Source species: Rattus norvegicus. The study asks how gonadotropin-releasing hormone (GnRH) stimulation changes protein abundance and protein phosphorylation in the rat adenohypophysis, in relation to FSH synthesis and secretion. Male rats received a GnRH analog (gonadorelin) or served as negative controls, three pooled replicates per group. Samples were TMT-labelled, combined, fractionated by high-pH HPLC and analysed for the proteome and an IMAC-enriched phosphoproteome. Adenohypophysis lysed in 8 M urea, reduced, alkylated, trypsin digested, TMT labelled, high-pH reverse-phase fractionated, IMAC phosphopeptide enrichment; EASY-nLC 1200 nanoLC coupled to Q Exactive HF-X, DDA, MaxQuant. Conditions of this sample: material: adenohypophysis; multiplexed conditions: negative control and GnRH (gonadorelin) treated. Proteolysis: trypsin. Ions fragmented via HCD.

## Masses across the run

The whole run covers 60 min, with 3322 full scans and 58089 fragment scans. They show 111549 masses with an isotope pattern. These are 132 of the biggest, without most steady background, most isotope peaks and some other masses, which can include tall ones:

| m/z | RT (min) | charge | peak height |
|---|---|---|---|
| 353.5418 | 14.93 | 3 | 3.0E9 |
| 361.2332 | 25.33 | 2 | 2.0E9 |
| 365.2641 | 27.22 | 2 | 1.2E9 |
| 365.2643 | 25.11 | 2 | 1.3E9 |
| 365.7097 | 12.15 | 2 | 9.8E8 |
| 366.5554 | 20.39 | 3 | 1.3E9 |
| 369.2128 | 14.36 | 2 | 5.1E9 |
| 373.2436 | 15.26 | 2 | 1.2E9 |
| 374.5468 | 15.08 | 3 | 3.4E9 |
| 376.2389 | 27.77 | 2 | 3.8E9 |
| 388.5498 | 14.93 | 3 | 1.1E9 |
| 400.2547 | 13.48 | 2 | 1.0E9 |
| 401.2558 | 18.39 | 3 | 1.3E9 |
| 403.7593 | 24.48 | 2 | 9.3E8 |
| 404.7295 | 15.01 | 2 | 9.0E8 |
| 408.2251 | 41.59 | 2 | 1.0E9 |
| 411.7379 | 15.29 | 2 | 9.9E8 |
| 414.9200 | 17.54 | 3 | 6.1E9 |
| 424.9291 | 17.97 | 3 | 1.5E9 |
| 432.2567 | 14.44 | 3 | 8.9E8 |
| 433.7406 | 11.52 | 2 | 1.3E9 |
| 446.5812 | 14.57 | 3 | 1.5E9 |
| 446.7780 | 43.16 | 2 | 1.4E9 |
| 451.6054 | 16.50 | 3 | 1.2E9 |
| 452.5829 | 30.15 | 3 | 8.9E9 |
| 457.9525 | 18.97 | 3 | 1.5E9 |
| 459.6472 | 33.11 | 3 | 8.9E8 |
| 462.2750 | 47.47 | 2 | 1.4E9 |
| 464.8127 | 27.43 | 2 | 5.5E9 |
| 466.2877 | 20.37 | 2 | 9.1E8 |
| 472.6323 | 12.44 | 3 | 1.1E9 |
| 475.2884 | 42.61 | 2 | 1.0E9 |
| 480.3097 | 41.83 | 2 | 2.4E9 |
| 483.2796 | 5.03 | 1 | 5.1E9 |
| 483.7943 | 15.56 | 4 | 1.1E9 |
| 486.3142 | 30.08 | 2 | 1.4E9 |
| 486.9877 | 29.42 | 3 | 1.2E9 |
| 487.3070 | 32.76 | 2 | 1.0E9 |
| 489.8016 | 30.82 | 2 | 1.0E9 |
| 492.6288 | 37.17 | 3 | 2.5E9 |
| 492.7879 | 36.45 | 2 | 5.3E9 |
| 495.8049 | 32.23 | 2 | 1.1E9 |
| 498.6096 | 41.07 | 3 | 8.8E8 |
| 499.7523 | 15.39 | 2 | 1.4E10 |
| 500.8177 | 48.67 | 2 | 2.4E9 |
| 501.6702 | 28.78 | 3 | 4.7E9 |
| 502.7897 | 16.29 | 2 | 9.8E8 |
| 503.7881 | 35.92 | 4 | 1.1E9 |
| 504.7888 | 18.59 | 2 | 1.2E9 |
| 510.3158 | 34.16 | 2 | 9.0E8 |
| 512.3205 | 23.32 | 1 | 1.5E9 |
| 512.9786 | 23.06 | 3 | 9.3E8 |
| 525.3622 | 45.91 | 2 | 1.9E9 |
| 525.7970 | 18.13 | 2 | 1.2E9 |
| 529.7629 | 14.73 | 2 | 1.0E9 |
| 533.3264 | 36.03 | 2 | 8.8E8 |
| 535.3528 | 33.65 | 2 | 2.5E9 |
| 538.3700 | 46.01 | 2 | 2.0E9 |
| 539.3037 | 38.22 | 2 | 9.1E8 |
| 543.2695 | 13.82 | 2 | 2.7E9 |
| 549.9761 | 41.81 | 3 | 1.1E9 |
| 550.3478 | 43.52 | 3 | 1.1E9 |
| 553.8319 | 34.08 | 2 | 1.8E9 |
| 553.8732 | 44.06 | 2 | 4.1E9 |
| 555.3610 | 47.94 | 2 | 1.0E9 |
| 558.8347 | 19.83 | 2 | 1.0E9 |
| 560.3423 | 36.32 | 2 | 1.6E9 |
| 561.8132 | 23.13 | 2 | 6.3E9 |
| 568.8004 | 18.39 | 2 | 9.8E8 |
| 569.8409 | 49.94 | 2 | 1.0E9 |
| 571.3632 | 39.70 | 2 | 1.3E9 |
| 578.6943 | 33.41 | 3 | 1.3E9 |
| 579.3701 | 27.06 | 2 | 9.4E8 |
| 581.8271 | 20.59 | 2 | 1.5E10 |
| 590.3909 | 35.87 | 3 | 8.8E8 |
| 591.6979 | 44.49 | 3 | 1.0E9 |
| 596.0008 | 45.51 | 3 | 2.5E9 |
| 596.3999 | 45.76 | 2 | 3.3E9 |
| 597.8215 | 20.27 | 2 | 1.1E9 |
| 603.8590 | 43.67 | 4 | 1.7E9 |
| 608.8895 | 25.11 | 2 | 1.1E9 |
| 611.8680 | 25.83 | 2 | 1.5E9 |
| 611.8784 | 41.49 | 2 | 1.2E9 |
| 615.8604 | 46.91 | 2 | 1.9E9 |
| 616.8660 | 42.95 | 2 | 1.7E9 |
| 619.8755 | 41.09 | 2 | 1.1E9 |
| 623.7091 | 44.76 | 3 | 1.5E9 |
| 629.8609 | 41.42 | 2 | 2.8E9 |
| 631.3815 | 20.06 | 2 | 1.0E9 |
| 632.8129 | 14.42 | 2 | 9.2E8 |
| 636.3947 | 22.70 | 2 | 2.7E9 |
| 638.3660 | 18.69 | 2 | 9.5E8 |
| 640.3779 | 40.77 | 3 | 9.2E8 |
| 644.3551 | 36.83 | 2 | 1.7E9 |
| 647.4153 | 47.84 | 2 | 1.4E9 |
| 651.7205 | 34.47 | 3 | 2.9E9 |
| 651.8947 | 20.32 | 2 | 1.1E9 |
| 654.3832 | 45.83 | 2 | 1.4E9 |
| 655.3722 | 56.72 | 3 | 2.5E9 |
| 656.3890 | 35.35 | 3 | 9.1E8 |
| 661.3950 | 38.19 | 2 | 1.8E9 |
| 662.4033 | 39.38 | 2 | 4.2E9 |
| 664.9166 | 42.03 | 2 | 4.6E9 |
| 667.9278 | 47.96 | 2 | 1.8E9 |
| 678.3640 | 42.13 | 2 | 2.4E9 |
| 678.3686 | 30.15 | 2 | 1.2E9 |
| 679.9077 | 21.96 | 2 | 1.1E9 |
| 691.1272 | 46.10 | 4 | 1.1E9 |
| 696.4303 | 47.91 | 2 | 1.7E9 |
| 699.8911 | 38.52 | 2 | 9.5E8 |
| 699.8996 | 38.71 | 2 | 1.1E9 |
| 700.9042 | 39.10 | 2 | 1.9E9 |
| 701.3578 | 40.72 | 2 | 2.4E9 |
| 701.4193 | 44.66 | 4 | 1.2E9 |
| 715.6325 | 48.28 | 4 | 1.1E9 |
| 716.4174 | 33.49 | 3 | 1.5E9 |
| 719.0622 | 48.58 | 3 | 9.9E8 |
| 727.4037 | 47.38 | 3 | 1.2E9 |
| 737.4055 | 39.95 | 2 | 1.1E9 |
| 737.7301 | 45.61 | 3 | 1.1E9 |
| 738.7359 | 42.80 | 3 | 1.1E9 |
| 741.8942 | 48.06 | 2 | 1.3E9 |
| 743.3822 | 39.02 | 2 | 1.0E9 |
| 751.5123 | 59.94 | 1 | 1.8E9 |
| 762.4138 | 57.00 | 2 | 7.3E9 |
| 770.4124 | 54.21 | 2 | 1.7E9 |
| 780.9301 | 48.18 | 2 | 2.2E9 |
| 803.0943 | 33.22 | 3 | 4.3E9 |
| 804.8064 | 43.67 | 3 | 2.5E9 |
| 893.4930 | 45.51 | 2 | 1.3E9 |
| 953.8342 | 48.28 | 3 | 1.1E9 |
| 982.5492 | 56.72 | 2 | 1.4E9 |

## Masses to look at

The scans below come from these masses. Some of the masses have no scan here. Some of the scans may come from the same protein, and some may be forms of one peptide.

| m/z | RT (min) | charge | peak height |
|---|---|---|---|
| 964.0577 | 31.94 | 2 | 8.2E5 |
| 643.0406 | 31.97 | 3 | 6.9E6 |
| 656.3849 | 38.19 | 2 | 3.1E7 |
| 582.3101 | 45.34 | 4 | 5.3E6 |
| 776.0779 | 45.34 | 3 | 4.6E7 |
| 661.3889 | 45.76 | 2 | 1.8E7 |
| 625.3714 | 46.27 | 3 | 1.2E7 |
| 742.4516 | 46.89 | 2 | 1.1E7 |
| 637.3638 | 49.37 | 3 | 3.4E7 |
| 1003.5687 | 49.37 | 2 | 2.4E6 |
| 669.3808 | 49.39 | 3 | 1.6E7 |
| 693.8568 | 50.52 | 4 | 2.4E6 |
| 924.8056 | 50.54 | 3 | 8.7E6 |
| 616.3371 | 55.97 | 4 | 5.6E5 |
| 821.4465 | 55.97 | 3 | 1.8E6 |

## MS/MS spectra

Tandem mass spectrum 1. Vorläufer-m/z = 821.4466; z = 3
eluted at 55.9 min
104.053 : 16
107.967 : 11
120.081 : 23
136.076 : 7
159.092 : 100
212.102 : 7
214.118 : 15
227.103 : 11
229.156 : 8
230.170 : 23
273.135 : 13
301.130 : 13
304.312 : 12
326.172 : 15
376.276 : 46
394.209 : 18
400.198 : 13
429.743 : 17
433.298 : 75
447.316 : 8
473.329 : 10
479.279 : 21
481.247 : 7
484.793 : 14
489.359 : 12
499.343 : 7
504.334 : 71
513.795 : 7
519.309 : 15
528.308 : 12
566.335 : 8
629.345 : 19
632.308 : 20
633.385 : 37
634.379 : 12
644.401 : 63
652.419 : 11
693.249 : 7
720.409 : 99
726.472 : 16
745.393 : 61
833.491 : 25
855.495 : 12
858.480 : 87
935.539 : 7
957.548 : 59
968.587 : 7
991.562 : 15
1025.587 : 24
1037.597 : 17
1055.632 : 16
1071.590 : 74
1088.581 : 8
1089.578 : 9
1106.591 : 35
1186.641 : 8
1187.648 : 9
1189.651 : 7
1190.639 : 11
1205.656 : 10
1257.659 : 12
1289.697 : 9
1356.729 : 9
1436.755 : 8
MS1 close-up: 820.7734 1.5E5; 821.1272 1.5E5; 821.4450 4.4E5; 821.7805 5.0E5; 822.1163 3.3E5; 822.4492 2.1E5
ID: [TMT6plex]-ATDDIIVNWVN[Deamidated]GTLSEAGK[TMT6plex]
Estimated probability: 0.99
Next best: nothing close
Source protein: Plastin-3 (Pls3, Q63598)
Marked peaks:
104.053 : 16 = unknown
107.967 : 11 = unknown
120.081 : 23 = unknown
136.076 : 7 = unknown
159.092 : 100 = imm W
212.102 : 7 = unknown
214.118 : 15 = int VN
227.103 : 11 = unknown
229.156 : 8 = unknown
230.170 : 23 = whole tag
273.135 : 13 = int NW-28
301.130 : 13 = int NW
304.312 : 12 = unknown
326.172 : 15 = unknown
376.276 : 46 = y1
394.209 : 18 = unknown
400.198 : 13 = int VNW
429.743 : 17 = unknown
433.298 : 75 = y2
447.316 : 8 = unknown
473.329 : 10 = unknown
479.279 : 21 = unknown
481.247 : 7 = unknown
484.793 : 14 = unknown
489.359 : 12 = unknown
499.343 : 7 = unknown
504.334 : 71 = y3
513.795 : 7 = unknown
519.309 : 15 = unknown
528.308 : 12 = unknown
566.335 : 8 = unknown
629.345 : 19 = unknown
632.308 : 20 = b4
633.385 : 37 = unknown
634.379 : 12 = unknown
644.401 : 63 = unknown
652.419 : 11 = unknown
693.249 : 7 = unknown
720.409 : 99 = y5
726.472 : 16 = unknown
745.393 : 61 = b5
833.491 : 25 = y6
855.495 : 12 = unknown
858.480 : 87 = b6
935.539 : 7 = unknown
957.548 : 59 = b7
968.587 : 7 = unknown
991.562 : 15 = y8
1025.587 : 24 = unknown
1037.597 : 17 = unknown
1055.632 : 16 = unknown
1071.590 : 74 = b8
1088.581 : 8 = y9-18
1089.578 : 9 = y9-18 isotope
1106.591 : 35 = y9
1186.641 : 8 = unknown
1187.648 : 9 = y10-18
1189.651 : 7 = unknown
1190.639 : 11 = unknown
1205.656 : 10 = y10
1257.659 : 12 = b9
1289.697 : 9 = unknown
1356.729 : 9 = b10
1436.755 : 8 = unknown

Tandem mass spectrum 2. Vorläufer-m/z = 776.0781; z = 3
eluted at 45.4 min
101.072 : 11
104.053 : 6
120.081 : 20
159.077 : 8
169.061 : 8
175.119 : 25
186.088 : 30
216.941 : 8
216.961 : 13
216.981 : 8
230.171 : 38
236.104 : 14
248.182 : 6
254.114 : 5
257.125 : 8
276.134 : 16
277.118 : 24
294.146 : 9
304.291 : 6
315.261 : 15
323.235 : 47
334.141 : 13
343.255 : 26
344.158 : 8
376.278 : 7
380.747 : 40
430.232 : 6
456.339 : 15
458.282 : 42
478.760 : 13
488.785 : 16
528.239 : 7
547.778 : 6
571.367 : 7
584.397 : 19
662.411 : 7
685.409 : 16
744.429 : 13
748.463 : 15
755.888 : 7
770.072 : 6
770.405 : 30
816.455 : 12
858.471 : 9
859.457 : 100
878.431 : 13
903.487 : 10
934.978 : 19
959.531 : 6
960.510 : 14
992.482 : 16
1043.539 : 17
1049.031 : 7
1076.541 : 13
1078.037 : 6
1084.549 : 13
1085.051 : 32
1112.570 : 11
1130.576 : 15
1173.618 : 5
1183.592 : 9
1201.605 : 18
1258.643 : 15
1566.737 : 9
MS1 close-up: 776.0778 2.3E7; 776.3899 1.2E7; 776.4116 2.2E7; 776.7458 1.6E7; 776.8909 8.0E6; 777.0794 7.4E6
ID: [TMT6plex]-IDINMSGFNETDDLK[TMT6plex]R
Estimated probability: 0.99
Next best: nothing close
Source protein: Plastin-3 (Pls3, Q63598)
Marked peaks:
101.072 : 11 = unknown
104.053 : 6 = imm M
120.081 : 20 = imm F
159.077 : 8 = unknown
169.061 : 8 = unknown
175.119 : 25 = y1
186.088 : 30 = unknown
216.941 : 8 = unknown
216.961 : 13 = unknown
216.981 : 8 = unknown
230.171 : 38 = whole tag
236.104 : 14 = unknown
248.182 : 6 = unknown
254.114 : 5 = unknown
257.125 : 8 = unknown
276.134 : 16 = unknown
277.118 : 24 = unknown
294.146 : 9 = unknown
304.291 : 6 = unknown
315.261 : 15 = a1
323.235 : 47 = y3(2+)
334.141 : 13 = unknown
343.255 : 26 = b1
344.158 : 8 = unknown
376.278 : 7 = unknown
380.747 : 40 = y4(2+)
430.232 : 6 = unknown
456.339 : 15 = unknown
458.282 : 42 = b2
478.760 : 13 = unknown
488.785 : 16 = y6(2+)
528.239 : 7 = unknown
547.778 : 6 = unknown
571.367 : 7 = b3
584.397 : 19 = unknown
662.411 : 7 = unknown
685.409 : 16 = b4
744.429 : 13 = unknown
748.463 : 15 = unknown
755.888 : 7 = y11(2+)
770.072 : 6 = precursor-18(3+)
770.405 : 30 = precursor-17(3+)
816.455 : 12 = b5
858.471 : 9 = unknown
859.457 : 100 = unknown
878.431 : 13 = y13(2+)
903.487 : 10 = b6
934.978 : 19 = y14(2+)
959.531 : 6 = y6-17
960.510 : 14 = b7
992.482 : 16 = y15(2+)
1043.539 : 17 = unknown
1049.031 : 7 = unknown
1076.541 : 13 = b15(2+)
1078.037 : 6 = unknown
1084.549 : 13 = unknown
1085.051 : 32 = unknown
1112.570 : 11 = unknown
1130.576 : 15 = unknown
1173.618 : 5 = unknown
1183.592 : 9 = unknown
1201.605 : 18 = unknown
1258.643 : 15 = unknown
1566.737 : 9 = b12

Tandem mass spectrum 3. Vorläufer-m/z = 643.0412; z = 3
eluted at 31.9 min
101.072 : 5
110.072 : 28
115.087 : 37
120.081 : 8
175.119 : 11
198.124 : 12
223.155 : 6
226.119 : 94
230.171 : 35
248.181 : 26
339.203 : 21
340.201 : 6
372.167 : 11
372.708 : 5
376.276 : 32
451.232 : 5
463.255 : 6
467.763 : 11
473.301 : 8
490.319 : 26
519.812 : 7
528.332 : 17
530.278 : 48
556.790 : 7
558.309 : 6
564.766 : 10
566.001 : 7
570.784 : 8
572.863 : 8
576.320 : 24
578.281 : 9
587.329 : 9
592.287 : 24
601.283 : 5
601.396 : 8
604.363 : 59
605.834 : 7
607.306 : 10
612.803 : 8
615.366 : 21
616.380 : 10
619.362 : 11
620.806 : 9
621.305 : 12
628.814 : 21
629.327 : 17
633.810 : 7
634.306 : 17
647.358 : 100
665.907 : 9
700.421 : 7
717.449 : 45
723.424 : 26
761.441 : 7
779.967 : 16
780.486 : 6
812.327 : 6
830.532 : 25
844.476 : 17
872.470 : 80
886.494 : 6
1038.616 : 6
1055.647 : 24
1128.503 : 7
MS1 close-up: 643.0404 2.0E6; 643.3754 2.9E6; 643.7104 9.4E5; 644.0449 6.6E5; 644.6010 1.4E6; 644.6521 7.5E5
ID: [TMT6plex]-TSGTAPQPQLLNNK[TMT6plex]
Estimated probability: 0.99
Next best: nothing close
Source protein: leucine--tRNA ligase (Lars2, A0A8I5ZU78)
Marked peaks:
101.072 : 5 = imm Q
110.072 : 28 = unknown
115.087 : 37 = unknown
120.081 : 8 = unknown
175.119 : 11 = unknown
198.124 : 12 = int PQ-28
223.155 : 6 = unknown
226.119 : 94 = int PQ
230.171 : 35 = whole tag
248.181 : 26 = unknown
339.203 : 21 = int PQL
340.201 : 6 = unknown
372.167 : 11 = unknown
372.708 : 5 = unknown
376.276 : 32 = y1
451.232 : 5 = int PQPQ
463.255 : 6 = unknown
467.763 : 11 = unknown
473.301 : 8 = unknown
490.319 : 26 = y2
519.812 : 7 = y7-17(2+)
528.332 : 17 = unknown
530.278 : 48 = unknown
556.790 : 7 = unknown
558.309 : 6 = b4-18
564.766 : 10 = unknown
566.001 : 7 = unknown
570.784 : 8 = unknown
572.863 : 8 = unknown
576.320 : 24 = b4
578.281 : 9 = unknown
587.329 : 9 = unknown
592.287 : 24 = unknown
601.283 : 5 = unknown
601.396 : 8 = unknown
604.363 : 59 = y3
605.834 : 7 = unknown
607.306 : 10 = unknown
612.803 : 8 = unknown
615.366 : 21 = unknown
616.380 : 10 = unknown
619.362 : 11 = a5
620.806 : 9 = unknown
621.305 : 12 = unknown
628.814 : 21 = unknown
629.327 : 17 = unknown
633.810 : 7 = unknown
634.306 : 17 = unknown
647.358 : 100 = b5
665.907 : 9 = unknown
700.421 : 7 = y4-17
717.449 : 45 = y4
723.424 : 26 = unknown
761.441 : 7 = unknown
779.967 : 16 = unknown
780.486 : 6 = unknown
812.327 : 6 = unknown
830.532 : 25 = y5
844.476 : 17 = a7
872.470 : 80 = b7
886.494 : 6 = unknown
1038.616 : 6 = y7-17
1055.647 : 24 = y7
1128.503 : 7 = unknown

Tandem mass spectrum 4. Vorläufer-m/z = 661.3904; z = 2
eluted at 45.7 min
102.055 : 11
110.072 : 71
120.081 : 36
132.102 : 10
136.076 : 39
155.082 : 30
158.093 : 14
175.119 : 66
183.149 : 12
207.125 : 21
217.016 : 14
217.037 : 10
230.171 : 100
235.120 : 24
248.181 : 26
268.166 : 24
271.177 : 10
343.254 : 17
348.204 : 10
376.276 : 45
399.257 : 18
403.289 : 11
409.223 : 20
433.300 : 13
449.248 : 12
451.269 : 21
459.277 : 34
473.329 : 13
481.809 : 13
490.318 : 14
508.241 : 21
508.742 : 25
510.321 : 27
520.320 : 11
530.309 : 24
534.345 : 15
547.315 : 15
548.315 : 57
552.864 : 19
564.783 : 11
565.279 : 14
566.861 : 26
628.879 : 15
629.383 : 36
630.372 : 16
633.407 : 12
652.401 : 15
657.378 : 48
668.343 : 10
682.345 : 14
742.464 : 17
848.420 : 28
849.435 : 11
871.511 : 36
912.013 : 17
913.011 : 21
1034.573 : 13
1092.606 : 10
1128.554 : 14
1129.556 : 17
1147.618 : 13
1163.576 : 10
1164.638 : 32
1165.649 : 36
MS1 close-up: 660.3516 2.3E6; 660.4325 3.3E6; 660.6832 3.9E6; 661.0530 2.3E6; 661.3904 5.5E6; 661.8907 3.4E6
ID: [TMT6plex]-GTAAVLEYLR
Estimated probability: 0.99
Next best: nothing close
Source protein: Leucine rich repeat containing 40 (Lrrc40, A0A8I6GL58)
Marked peaks:
102.055 : 11 = imm E
110.072 : 71 = unknown
120.081 : 36 = unknown
132.102 : 10 = unknown
136.076 : 39 = imm Y
155.082 : 30 = unknown
158.093 : 14 = y1-17
175.119 : 66 = y1
183.149 : 12 = unknown
207.125 : 21 = unknown
217.016 : 14 = unknown
217.037 : 10 = unknown
230.171 : 100 = whole tag
235.120 : 24 = unknown
248.181 : 26 = unknown
268.166 : 24 = unknown
271.177 : 10 = y2-17
343.254 : 17 = unknown
348.204 : 10 = unknown
376.276 : 45 = unknown
399.257 : 18 = unknown
403.289 : 11 = unknown
409.223 : 20 = unknown
433.300 : 13 = unknown
449.248 : 12 = unknown
451.269 : 21 = y3
459.277 : 34 = b3
473.329 : 13 = unknown
481.809 : 13 = unknown
490.318 : 14 = unknown
508.241 : 21 = unknown
508.742 : 25 = unknown
510.321 : 27 = unknown
520.320 : 11 = unknown
530.309 : 24 = b4
534.345 : 15 = unknown
547.315 : 15 = unknown
548.315 : 57 = unknown
552.864 : 19 = unknown
564.783 : 11 = unknown
565.279 : 14 = unknown
566.861 : 26 = unknown
628.879 : 15 = unknown
629.383 : 36 = b5
630.372 : 16 = unknown
633.407 : 12 = unknown
652.401 : 15 = unknown
657.378 : 48 = unknown
668.343 : 10 = unknown
682.345 : 14 = unknown
742.464 : 17 = b6
848.420 : 28 = unknown
849.435 : 11 = unknown
871.511 : 36 = b7
912.013 : 17 = unknown
913.011 : 21 = unknown
1034.573 : 13 = b8
1092.606 : 10 = unknown
1128.554 : 14 = unknown
1129.556 : 17 = unknown
1147.618 : 13 = unknown
1163.576 : 10 = unknown
1164.638 : 32 = unknown
1165.649 : 36 = unknown

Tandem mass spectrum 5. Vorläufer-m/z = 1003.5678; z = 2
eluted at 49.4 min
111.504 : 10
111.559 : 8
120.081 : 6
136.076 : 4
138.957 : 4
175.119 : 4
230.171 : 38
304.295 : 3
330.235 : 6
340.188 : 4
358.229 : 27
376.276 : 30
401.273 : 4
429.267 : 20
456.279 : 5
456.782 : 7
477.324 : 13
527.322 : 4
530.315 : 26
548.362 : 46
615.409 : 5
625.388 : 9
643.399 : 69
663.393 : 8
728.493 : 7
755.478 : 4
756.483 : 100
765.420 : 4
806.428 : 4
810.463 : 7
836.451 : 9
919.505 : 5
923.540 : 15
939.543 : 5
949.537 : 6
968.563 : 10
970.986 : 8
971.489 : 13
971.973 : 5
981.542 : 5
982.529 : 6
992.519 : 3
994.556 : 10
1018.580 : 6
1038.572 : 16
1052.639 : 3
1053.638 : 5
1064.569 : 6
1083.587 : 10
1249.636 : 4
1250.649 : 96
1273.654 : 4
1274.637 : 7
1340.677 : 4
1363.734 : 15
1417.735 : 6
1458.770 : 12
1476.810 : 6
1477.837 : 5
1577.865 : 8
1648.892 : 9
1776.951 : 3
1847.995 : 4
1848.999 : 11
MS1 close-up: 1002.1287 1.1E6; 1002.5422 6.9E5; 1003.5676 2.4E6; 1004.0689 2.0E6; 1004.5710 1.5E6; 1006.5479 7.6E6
ID: [TMT6plex]-QATLIPDDIFDATK[TMT6plex]
Estimated probability: 0.99
Next best: nothing close
Source protein: Leucine rich repeat containing 40 (Lrrc40, A0A8I6GL58)
Marked peaks:
111.504 : 10 = unknown
111.559 : 8 = unknown
120.081 : 6 = imm F
136.076 : 4 = unknown
138.957 : 4 = unknown
175.119 : 4 = unknown
230.171 : 38 = whole tag
304.295 : 3 = unknown
330.235 : 6 = a1
340.188 : 4 = unknown
358.229 : 27 = b1
376.276 : 30 = y1
401.273 : 4 = a2
429.267 : 20 = b2
456.279 : 5 = unknown
456.782 : 7 = unknown
477.324 : 13 = y2
527.322 : 4 = unknown
530.315 : 26 = b3
548.362 : 46 = y3
615.409 : 5 = unknown
625.388 : 9 = b4-18
643.399 : 69 = b4
663.393 : 8 = y4
728.493 : 7 = a5
755.478 : 4 = unknown
756.483 : 100 = b5
765.420 : 4 = unknown
806.428 : 4 = unknown
810.463 : 7 = y5
836.451 : 9 = unknown
919.505 : 5 = unknown
923.540 : 15 = y6
939.543 : 5 = unknown
949.537 : 6 = unknown
968.563 : 10 = b7
970.986 : 8 = unknown
971.489 : 13 = unknown
971.973 : 5 = unknown
981.542 : 5 = unknown
982.529 : 6 = unknown
992.519 : 3 = unknown
994.556 : 10 = precursor-18(2+)
1018.580 : 6 = unknown
1038.572 : 16 = y7
1052.639 : 3 = unknown
1053.638 : 5 = unknown
1064.569 : 6 = unknown
1083.587 : 10 = b8
1249.636 : 4 = unknown
1250.649 : 96 = y9
1273.654 : 4 = unknown
1274.637 : 7 = unknown
1340.677 : 4 = unknown
1363.734 : 15 = y10
1417.735 : 6 = unknown
1458.770 : 12 = b11
1476.810 : 6 = y11
1477.837 : 5 = unknown
1577.865 : 8 = y12
1648.892 : 9 = y13
1776.951 : 3 = unknown
1847.995 : 4 = unknown
1848.999 : 11 = unknown

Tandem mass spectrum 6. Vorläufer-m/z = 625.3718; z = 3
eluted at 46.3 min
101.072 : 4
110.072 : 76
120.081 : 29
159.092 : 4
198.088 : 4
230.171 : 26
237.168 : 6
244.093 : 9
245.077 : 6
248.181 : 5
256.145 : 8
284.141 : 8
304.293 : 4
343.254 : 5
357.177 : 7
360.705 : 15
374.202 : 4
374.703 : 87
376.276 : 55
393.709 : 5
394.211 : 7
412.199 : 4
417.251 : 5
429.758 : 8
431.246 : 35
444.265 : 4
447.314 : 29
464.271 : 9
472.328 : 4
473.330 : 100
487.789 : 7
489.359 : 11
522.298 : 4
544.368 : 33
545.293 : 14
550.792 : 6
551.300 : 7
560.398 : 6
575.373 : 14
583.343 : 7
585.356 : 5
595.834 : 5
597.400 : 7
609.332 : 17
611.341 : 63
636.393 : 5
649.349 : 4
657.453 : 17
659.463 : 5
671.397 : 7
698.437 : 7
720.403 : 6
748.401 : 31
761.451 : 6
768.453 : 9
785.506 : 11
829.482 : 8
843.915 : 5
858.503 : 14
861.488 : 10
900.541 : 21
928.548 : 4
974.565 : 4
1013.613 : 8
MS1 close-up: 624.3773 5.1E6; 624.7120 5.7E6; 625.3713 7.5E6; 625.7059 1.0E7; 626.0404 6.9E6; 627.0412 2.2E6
ID: [TMT6plex]-AYFHLLN[Deamidated]QIAPK[TMT6plex]
Estimated probability: 0.98
Next best: nothing close
Source protein: Plastin-3 (Pls3, Q63598)
Marked peaks:
101.072 : 4 = imm Q
110.072 : 76 = imm H
120.081 : 29 = imm F
159.092 : 4 = unknown
198.088 : 4 = unknown
230.171 : 26 = whole tag
237.168 : 6 = y2(2+)
244.093 : 9 = int N[Deamidated]Q
245.077 : 6 = unknown
248.181 : 5 = unknown
256.145 : 8 = unknown
284.141 : 8 = unknown
304.293 : 4 = unknown
343.254 : 5 = unknown
357.177 : 7 = int LN[Deamidated]Q
360.705 : 15 = unknown
374.202 : 4 = unknown
374.703 : 87 = b4(2+)
376.276 : 55 = y1
393.709 : 5 = unknown
394.211 : 7 = unknown
412.199 : 4 = unknown
417.251 : 5 = unknown
429.758 : 8 = unknown
431.246 : 35 = b5(2+)
444.265 : 4 = unknown
447.314 : 29 = unknown
464.271 : 9 = b2
472.328 : 4 = unknown
473.330 : 100 = y2
487.789 : 7 = b6(2+)
489.359 : 11 = unknown
522.298 : 4 = unknown
544.368 : 33 = y3
545.293 : 14 = unknown
550.792 : 6 = unknown
551.300 : 7 = unknown
560.398 : 6 = unknown
575.373 : 14 = unknown
583.343 : 7 = a3
585.356 : 5 = unknown
595.834 : 5 = unknown
597.400 : 7 = unknown
609.332 : 17 = b8(2+)
611.341 : 63 = b3
636.393 : 5 = unknown
649.349 : 4 = unknown
657.453 : 17 = y4
659.463 : 5 = unknown
671.397 : 7 = unknown
698.437 : 7 = unknown
720.403 : 6 = a4
748.401 : 31 = b4
761.451 : 6 = unknown
768.453 : 9 = unknown
785.506 : 11 = y5
829.482 : 8 = unknown
843.915 : 5 = unknown
858.503 : 14 = unknown
861.488 : 10 = b5
900.541 : 21 = y6
928.548 : 4 = unknown
974.565 : 4 = b6
1013.613 : 8 = y7

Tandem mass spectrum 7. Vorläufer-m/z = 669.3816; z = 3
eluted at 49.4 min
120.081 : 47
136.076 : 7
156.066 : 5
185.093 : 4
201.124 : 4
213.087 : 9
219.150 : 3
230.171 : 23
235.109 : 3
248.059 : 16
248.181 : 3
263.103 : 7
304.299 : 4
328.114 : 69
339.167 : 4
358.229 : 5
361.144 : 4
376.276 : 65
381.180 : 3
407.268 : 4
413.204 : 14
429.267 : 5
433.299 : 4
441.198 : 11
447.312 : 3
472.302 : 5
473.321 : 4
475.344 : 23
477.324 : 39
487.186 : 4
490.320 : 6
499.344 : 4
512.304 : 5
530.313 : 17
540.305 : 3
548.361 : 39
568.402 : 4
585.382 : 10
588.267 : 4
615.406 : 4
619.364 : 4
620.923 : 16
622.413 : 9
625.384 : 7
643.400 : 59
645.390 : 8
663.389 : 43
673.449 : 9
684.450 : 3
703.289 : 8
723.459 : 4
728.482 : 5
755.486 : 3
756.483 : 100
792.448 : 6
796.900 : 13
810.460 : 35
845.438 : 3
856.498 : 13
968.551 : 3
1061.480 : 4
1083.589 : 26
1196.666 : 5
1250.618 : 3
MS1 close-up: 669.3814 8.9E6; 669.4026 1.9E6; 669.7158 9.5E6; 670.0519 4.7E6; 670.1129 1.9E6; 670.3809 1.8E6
The same neutral mass as scan 5, in a different charge state and at about the same time. Shared peaks include scan 5's b4, b5, b8, y1, y2, y3, y4 and y5.
ID: [TMT6plex]-QATLIPDDIFDATK[TMT6plex]
Estimated probability: 0.99
Next best: nothing close
Source protein: Leucine rich repeat containing 40 (Lrrc40, A0A8I6GL58)
Marked peaks:
120.081 : 47 = imm F
136.076 : 7 = unknown
156.066 : 5 = unknown
185.093 : 4 = int PD-28
201.124 : 4 = unknown
213.087 : 9 = int PD
219.150 : 3 = unknown
230.171 : 23 = whole tag
235.109 : 3 = int FD-28
248.059 : 16 = unknown
248.181 : 3 = unknown
263.103 : 7 = int FD
304.299 : 4 = unknown
328.114 : 69 = int PDD
339.167 : 4 = unknown
358.229 : 5 = b1
361.144 : 4 = unknown
376.276 : 65 = y1
381.180 : 3 = unknown
407.268 : 4 = unknown
413.204 : 14 = unknown
429.267 : 5 = b2
433.299 : 4 = unknown
441.198 : 11 = int IPDD
447.312 : 3 = unknown
472.302 : 5 = unknown
473.321 : 4 = unknown
475.344 : 23 = unknown
477.324 : 39 = y2
487.186 : 4 = unknown
490.320 : 6 = unknown
499.344 : 4 = unknown
512.304 : 5 = b3-18
530.313 : 17 = b3
540.305 : 3 = unknown
548.361 : 39 = y3
568.402 : 4 = unknown
585.382 : 10 = unknown
588.267 : 4 = int PDDIF
615.406 : 4 = a4
619.364 : 4 = unknown
620.923 : 16 = unknown
622.413 : 9 = unknown
625.384 : 7 = b4-18
643.400 : 59 = b4
645.390 : 8 = unknown
663.389 : 43 = y4
673.449 : 9 = unknown
684.450 : 3 = unknown
703.289 : 8 = unknown
723.459 : 4 = unknown
728.482 : 5 = unknown
755.486 : 3 = unknown
756.483 : 100 = b5
792.448 : 6 = y5-18
796.900 : 13 = unknown
810.460 : 35 = y5
845.438 : 3 = unknown
856.498 : 13 = unknown
968.551 : 3 = unknown
1061.480 : 4 = unknown
1083.589 : 26 = b8
1196.666 : 5 = b9
1250.618 : 3 = unknown

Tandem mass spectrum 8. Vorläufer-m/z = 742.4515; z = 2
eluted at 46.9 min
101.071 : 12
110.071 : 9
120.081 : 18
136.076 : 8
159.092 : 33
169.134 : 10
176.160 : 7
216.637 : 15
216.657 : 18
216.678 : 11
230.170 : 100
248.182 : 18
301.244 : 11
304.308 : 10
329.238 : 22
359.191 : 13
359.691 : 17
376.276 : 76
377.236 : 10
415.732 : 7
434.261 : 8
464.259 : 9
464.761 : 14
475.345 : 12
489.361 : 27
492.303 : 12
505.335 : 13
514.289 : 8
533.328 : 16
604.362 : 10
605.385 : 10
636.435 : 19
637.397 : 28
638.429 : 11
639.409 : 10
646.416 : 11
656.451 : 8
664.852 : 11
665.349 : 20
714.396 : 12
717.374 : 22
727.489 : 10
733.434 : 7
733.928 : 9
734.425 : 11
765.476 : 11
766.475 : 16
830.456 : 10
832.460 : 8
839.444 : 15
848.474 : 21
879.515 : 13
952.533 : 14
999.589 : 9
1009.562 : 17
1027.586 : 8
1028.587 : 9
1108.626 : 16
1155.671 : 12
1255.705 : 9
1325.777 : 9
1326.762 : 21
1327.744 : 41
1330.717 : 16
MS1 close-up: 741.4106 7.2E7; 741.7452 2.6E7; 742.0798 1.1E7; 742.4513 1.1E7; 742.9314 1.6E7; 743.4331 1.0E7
ID: [TMT6plex]-VYIFQEVK[TMT6plex]
Estimated probability: 0.95
Next best: nothing close
Source protein: Plastin-3 (Pls3, Q63598)
Marked peaks:
101.071 : 12 = imm Q
110.071 : 9 = unknown
120.081 : 18 = imm F
136.076 : 8 = imm Y
159.092 : 33 = unknown
169.134 : 10 = unknown
176.160 : 7 = unknown
216.637 : 15 = unknown
216.657 : 18 = unknown
216.678 : 11 = unknown
230.170 : 100 = whole tag
248.182 : 18 = unknown
301.244 : 11 = a1
304.308 : 10 = unknown
329.238 : 22 = b1
359.191 : 13 = unknown
359.691 : 17 = unknown
376.276 : 76 = y1
377.236 : 10 = unknown
415.732 : 7 = unknown
434.261 : 8 = unknown
464.259 : 9 = unknown
464.761 : 14 = unknown
475.345 : 12 = y2
489.361 : 27 = unknown
492.303 : 12 = b2
505.335 : 13 = unknown
514.289 : 8 = unknown
533.328 : 16 = unknown
604.362 : 10 = unknown
605.385 : 10 = b3
636.435 : 19 = unknown
637.397 : 28 = unknown
638.429 : 11 = unknown
639.409 : 10 = unknown
646.416 : 11 = unknown
656.451 : 8 = unknown
664.852 : 11 = unknown
665.349 : 20 = unknown
714.396 : 12 = unknown
717.374 : 22 = unknown
727.489 : 10 = unknown
733.434 : 7 = unknown
733.928 : 9 = unknown
734.425 : 11 = unknown
765.476 : 11 = unknown
766.475 : 16 = unknown
830.456 : 10 = unknown
832.460 : 8 = unknown
839.444 : 15 = unknown
848.474 : 21 = unknown
879.515 : 13 = y5
952.533 : 14 = unknown
999.589 : 9 = unknown
1009.562 : 17 = b6
1027.586 : 8 = unknown
1028.587 : 9 = unknown
1108.626 : 16 = b7
1155.671 : 12 = y7
1255.705 : 9 = unknown
1325.777 : 9 = unknown
1326.762 : 21 = unknown
1327.744 : 41 = unknown
1330.717 : 16 = unknown

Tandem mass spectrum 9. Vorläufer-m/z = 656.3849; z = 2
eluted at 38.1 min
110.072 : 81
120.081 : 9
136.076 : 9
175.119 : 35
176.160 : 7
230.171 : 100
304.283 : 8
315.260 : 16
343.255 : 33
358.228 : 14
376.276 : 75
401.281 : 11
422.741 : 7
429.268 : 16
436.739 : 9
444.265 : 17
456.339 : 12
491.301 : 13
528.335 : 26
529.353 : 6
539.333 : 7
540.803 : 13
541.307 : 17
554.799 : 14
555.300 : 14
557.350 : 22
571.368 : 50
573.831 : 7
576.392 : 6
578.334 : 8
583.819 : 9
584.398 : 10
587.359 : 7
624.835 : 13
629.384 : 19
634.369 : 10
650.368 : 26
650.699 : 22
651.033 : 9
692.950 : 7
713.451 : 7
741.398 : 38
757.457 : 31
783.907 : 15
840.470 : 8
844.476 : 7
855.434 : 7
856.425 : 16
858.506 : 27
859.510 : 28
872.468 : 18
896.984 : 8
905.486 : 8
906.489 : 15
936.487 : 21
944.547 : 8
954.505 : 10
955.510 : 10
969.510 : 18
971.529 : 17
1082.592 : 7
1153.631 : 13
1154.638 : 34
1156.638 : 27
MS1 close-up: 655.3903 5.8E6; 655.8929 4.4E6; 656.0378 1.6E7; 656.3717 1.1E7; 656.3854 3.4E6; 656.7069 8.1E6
ID: [TMT6plex]-LLDYSDK[TMT6plex]
Estimated probability: 0.99
Next best: nothing close
Source protein: Leucine rich repeat containing 40 (Lrrc40, A0A8I6GL58)
Marked peaks:
110.072 : 81 = unknown
120.081 : 9 = unknown
136.076 : 9 = imm Y
175.119 : 35 = unknown
176.160 : 7 = unknown
230.171 : 100 = whole tag
304.283 : 8 = unknown
315.260 : 16 = a1
343.255 : 33 = b1
358.228 : 14 = unknown
376.276 : 75 = y1
401.281 : 11 = unknown
422.741 : 7 = unknown
429.268 : 16 = unknown
436.739 : 9 = unknown
444.265 : 17 = unknown
456.339 : 12 = b2
491.301 : 13 = y2
528.335 : 26 = unknown
529.353 : 6 = unknown
539.333 : 7 = unknown
540.803 : 13 = unknown
541.307 : 17 = unknown
554.799 : 14 = unknown
555.300 : 14 = unknown
557.350 : 22 = unknown
571.368 : 50 = b3
573.831 : 7 = unknown
576.392 : 6 = unknown
578.334 : 8 = y3
583.819 : 9 = unknown
584.398 : 10 = unknown
587.359 : 7 = unknown
624.835 : 13 = unknown
629.384 : 19 = unknown
634.369 : 10 = unknown
650.368 : 26 = unknown
650.699 : 22 = unknown
651.033 : 9 = unknown
692.950 : 7 = unknown
713.451 : 7 = unknown
741.398 : 38 = y4
757.457 : 31 = unknown
783.907 : 15 = unknown
840.470 : 8 = unknown
844.476 : 7 = unknown
855.434 : 7 = unknown
856.425 : 16 = y5
858.506 : 27 = unknown
859.510 : 28 = unknown
872.468 : 18 = unknown
896.984 : 8 = unknown
905.486 : 8 = unknown
906.489 : 15 = unknown
936.487 : 21 = b6
944.547 : 8 = unknown
954.505 : 10 = unknown
955.510 : 10 = unknown
969.510 : 18 = y6
971.529 : 17 = unknown
1082.592 : 7 = unknown
1153.631 : 13 = unknown
1154.638 : 34 = unknown
1156.638 : 27 = unknown

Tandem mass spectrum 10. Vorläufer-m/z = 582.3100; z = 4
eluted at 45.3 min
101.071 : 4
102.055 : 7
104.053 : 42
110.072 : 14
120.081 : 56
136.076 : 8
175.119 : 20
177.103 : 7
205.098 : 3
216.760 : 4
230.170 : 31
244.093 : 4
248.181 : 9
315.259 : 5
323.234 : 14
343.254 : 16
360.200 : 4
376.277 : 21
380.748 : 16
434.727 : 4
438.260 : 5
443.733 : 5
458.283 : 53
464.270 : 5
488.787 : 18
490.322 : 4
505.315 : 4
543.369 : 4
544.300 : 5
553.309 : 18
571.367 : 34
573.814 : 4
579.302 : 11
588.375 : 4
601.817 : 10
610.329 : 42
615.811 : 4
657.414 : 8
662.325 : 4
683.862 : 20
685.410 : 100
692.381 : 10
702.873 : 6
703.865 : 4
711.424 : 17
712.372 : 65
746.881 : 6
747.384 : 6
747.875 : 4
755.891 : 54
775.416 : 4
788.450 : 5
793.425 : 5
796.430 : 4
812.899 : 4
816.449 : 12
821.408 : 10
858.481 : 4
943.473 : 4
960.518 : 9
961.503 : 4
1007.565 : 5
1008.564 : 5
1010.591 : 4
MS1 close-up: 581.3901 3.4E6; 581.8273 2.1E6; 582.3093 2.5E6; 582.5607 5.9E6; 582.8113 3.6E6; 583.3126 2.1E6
Same neutral mass as scan 2, in a different charge state and at about the same time. Recurring here: that scan's b3, b4, b5, y1, y3(2+), y4(2+), y6(2+) and y11(2+).
ID: [TMT6plex]-IDINMSGFNETDDLK[TMT6plex]R
Estimated probability: 0.99
Next best: nothing close
Source protein: Plastin-3 (Pls3, Q63598)
Marked peaks:
101.071 : 4 = unknown
102.055 : 7 = imm E
104.053 : 42 = imm M
110.072 : 14 = unknown
120.081 : 56 = imm F
136.076 : 8 = unknown
175.119 : 20 = y1
177.103 : 7 = int GF-28
205.098 : 3 = int GF
216.760 : 4 = unknown
230.170 : 31 = whole tag
244.093 : 4 = int NE
248.181 : 9 = unknown
315.259 : 5 = a1
323.234 : 14 = y3(2+)
343.254 : 16 = b1
360.200 : 4 = unknown
376.277 : 21 = unknown
380.748 : 16 = y4(2+)
434.727 : 4 = unknown
438.260 : 5 = y5(2+)
443.733 : 5 = unknown
458.283 : 53 = b2
464.270 : 5 = unknown
488.787 : 18 = y6(2+)
490.322 : 4 = unknown
505.315 : 4 = unknown
543.369 : 4 = a3
544.300 : 5 = y7-18(2+)
553.309 : 18 = y7(2+)
571.367 : 34 = b3
573.814 : 4 = unknown
579.302 : 11 = unknown
588.375 : 4 = unknown
601.817 : 10 = y8-17(2+)
610.329 : 42 = y8(2+)
615.811 : 4 = unknown
657.414 : 8 = a4
662.325 : 4 = unknown
683.862 : 20 = y9(2+)
685.410 : 100 = b4
692.381 : 10 = unknown
702.873 : 6 = unknown
703.865 : 4 = y10-17(2+)
711.424 : 17 = unknown
712.372 : 65 = y10(2+)
746.881 : 6 = y11-18(2+)
747.384 : 6 = y11-17(2+)
747.875 : 4 = unknown
755.891 : 54 = y11(2+)
775.416 : 4 = unknown
788.450 : 5 = a5
793.425 : 5 = unknown
796.430 : 4 = unknown
812.899 : 4 = y12-17(2+)
816.449 : 12 = b5
821.408 : 10 = y12(2+)
858.481 : 4 = y5-17
943.473 : 4 = b7-17
960.518 : 9 = unknown
961.503 : 4 = unknown
1007.565 : 5 = unknown
1008.564 : 5 = unknown
1010.591 : 4 = unknown

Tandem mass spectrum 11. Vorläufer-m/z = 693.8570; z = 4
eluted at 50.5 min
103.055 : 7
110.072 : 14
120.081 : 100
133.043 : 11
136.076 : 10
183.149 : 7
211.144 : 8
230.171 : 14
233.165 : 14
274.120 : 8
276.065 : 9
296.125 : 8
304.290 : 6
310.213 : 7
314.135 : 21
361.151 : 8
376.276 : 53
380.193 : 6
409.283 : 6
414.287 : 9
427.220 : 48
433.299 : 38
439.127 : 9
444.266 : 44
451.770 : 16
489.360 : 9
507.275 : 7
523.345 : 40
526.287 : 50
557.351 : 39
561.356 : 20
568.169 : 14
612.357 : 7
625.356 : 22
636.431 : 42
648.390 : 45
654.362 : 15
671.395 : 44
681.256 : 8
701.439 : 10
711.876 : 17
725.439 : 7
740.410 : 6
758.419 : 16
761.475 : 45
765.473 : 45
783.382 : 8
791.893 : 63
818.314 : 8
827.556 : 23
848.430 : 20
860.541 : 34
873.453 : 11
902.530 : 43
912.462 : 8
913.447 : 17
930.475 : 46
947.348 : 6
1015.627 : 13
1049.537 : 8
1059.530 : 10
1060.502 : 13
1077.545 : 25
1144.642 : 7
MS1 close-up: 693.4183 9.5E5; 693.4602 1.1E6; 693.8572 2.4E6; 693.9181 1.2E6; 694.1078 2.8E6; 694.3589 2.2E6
ID: [TMT6plex]-VDLNSN[Deamidated]GFIC[Carbamidomethyl]DYELHELFK[TMT6plex]
Estimated probability: 0.98
Next best: nothing close
Source protein: Plastin-3 (Pls3, Q63598)
Marked peaks:
103.055 : 7 = unknown
110.072 : 14 = imm H
120.081 : 100 = imm F
133.043 : 11 = imm C(cam)
136.076 : 10 = imm Y
183.149 : 7 = unknown
211.144 : 8 = unknown
230.171 : 14 = whole tag
233.165 : 14 = unknown
274.120 : 8 = int IC[Carbamidomethyl]
276.065 : 9 = int C[Carbamidomethyl]D
296.125 : 8 = unknown
304.290 : 6 = unknown
310.213 : 7 = unknown
314.135 : 21 = unknown
361.151 : 8 = unknown
376.276 : 53 = y1
380.193 : 6 = int ELH
409.283 : 6 = unknown
414.287 : 9 = unknown
427.220 : 48 = unknown
433.299 : 38 = unknown
439.127 : 9 = int C[Carbamidomethyl]DY
444.266 : 44 = b2
451.770 : 16 = y5(2+)
489.360 : 9 = unknown
507.275 : 7 = unknown
523.345 : 40 = y2
526.287 : 50 = unknown
557.351 : 39 = b3
561.356 : 20 = unknown
568.169 : 14 = int C[Carbamidomethyl]DYE
612.357 : 7 = unknown
625.356 : 22 = unknown
636.431 : 42 = y3
648.390 : 45 = unknown
654.362 : 15 = y8(2+)
671.395 : 44 = b4
681.256 : 8 = unknown
701.439 : 10 = unknown
711.876 : 17 = y9(2+)
725.439 : 7 = unknown
740.410 : 6 = b5-18
758.419 : 16 = b5
761.475 : 45 = unknown
765.473 : 45 = y4
783.382 : 8 = y10-17(2+)
791.893 : 63 = y10(2+)
818.314 : 8 = unknown
827.556 : 23 = unknown
848.430 : 20 = y11(2+)
860.541 : 34 = unknown
873.453 : 11 = b6
902.530 : 43 = y5
912.462 : 8 = b7-18
913.447 : 17 = b7-17
930.475 : 46 = b7
947.348 : 6 = unknown
1015.627 : 13 = unknown
1049.537 : 8 = unknown
1059.530 : 10 = b8-18
1060.502 : 13 = unknown
1077.545 : 25 = b8
1144.642 : 7 = unknown

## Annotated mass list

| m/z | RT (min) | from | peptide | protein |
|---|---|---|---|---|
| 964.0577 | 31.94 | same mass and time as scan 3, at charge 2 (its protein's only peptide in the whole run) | [TMT6plex]-TSGTAPQPQLLNNK[TMT6plex] | Lars2 (rests on one peptide) |
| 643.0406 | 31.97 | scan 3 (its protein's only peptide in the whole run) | [TMT6plex]-TSGTAPQPQLLNNK[TMT6plex] | Lars2 (rests on one peptide) |
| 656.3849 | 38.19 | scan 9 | [TMT6plex]-LLDYSDK[TMT6plex] | Lrrc40 |
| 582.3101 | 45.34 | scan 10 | [TMT6plex]-IDINMSGFNETDDLK[TMT6plex]R | Pls3 |
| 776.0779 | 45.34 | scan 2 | [TMT6plex]-IDINMSGFNETDDLK[TMT6plex]R | Pls3 |
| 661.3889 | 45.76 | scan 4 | [TMT6plex]-GTAAVLEYLR | Lrrc40 |
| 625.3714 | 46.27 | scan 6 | [TMT6plex]-AYFHLLN[Deamidated]QIAPK[TMT6plex] | Pls3 |
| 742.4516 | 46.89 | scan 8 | [TMT6plex]-VYIFQEVK[TMT6plex] | Pls3 |
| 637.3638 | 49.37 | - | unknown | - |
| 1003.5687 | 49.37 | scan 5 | [TMT6plex]-QATLIPDDIFDATK[TMT6plex] | Lrrc40 |
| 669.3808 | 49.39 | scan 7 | [TMT6plex]-QATLIPDDIFDATK[TMT6plex] | Lrrc40 |
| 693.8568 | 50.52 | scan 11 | [TMT6plex]-VDLNSN[Deamidated]GFIC[Carbamidomethyl]DYELHELFK[TMT6plex] | Pls3 |
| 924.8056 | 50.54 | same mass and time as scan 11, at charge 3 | [TMT6plex]-VDLNSN[Deamidated]GFIC[Carbamidomethyl]DYELHELFK[TMT6plex] | Pls3 |
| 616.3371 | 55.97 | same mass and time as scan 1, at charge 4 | [TMT6plex]-ATDDIIVNWVN[Deamidated]GTLSEAGK[TMT6plex] | Pls3 |
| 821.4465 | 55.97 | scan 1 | [TMT6plex]-ATDDIIVNWVN[Deamidated]GTLSEAGK[TMT6plex] | Pls3 |

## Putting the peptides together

- Scans 1, 2, 6, 8, 10 and 11: 5 peptides of Plastin-3 (Pls3, Q63598). These scans cover residues 24-42, 78-85, 301-312, 321-336 and 519-537 of its 630 residues.
- Scans 4, 5, 7 and 9: 3 peptides of Leucine rich repeat containing 40 (Lrrc40, A0A8I6GL58). These scans cover residues 403-423 and 588-597 of its 602 residues.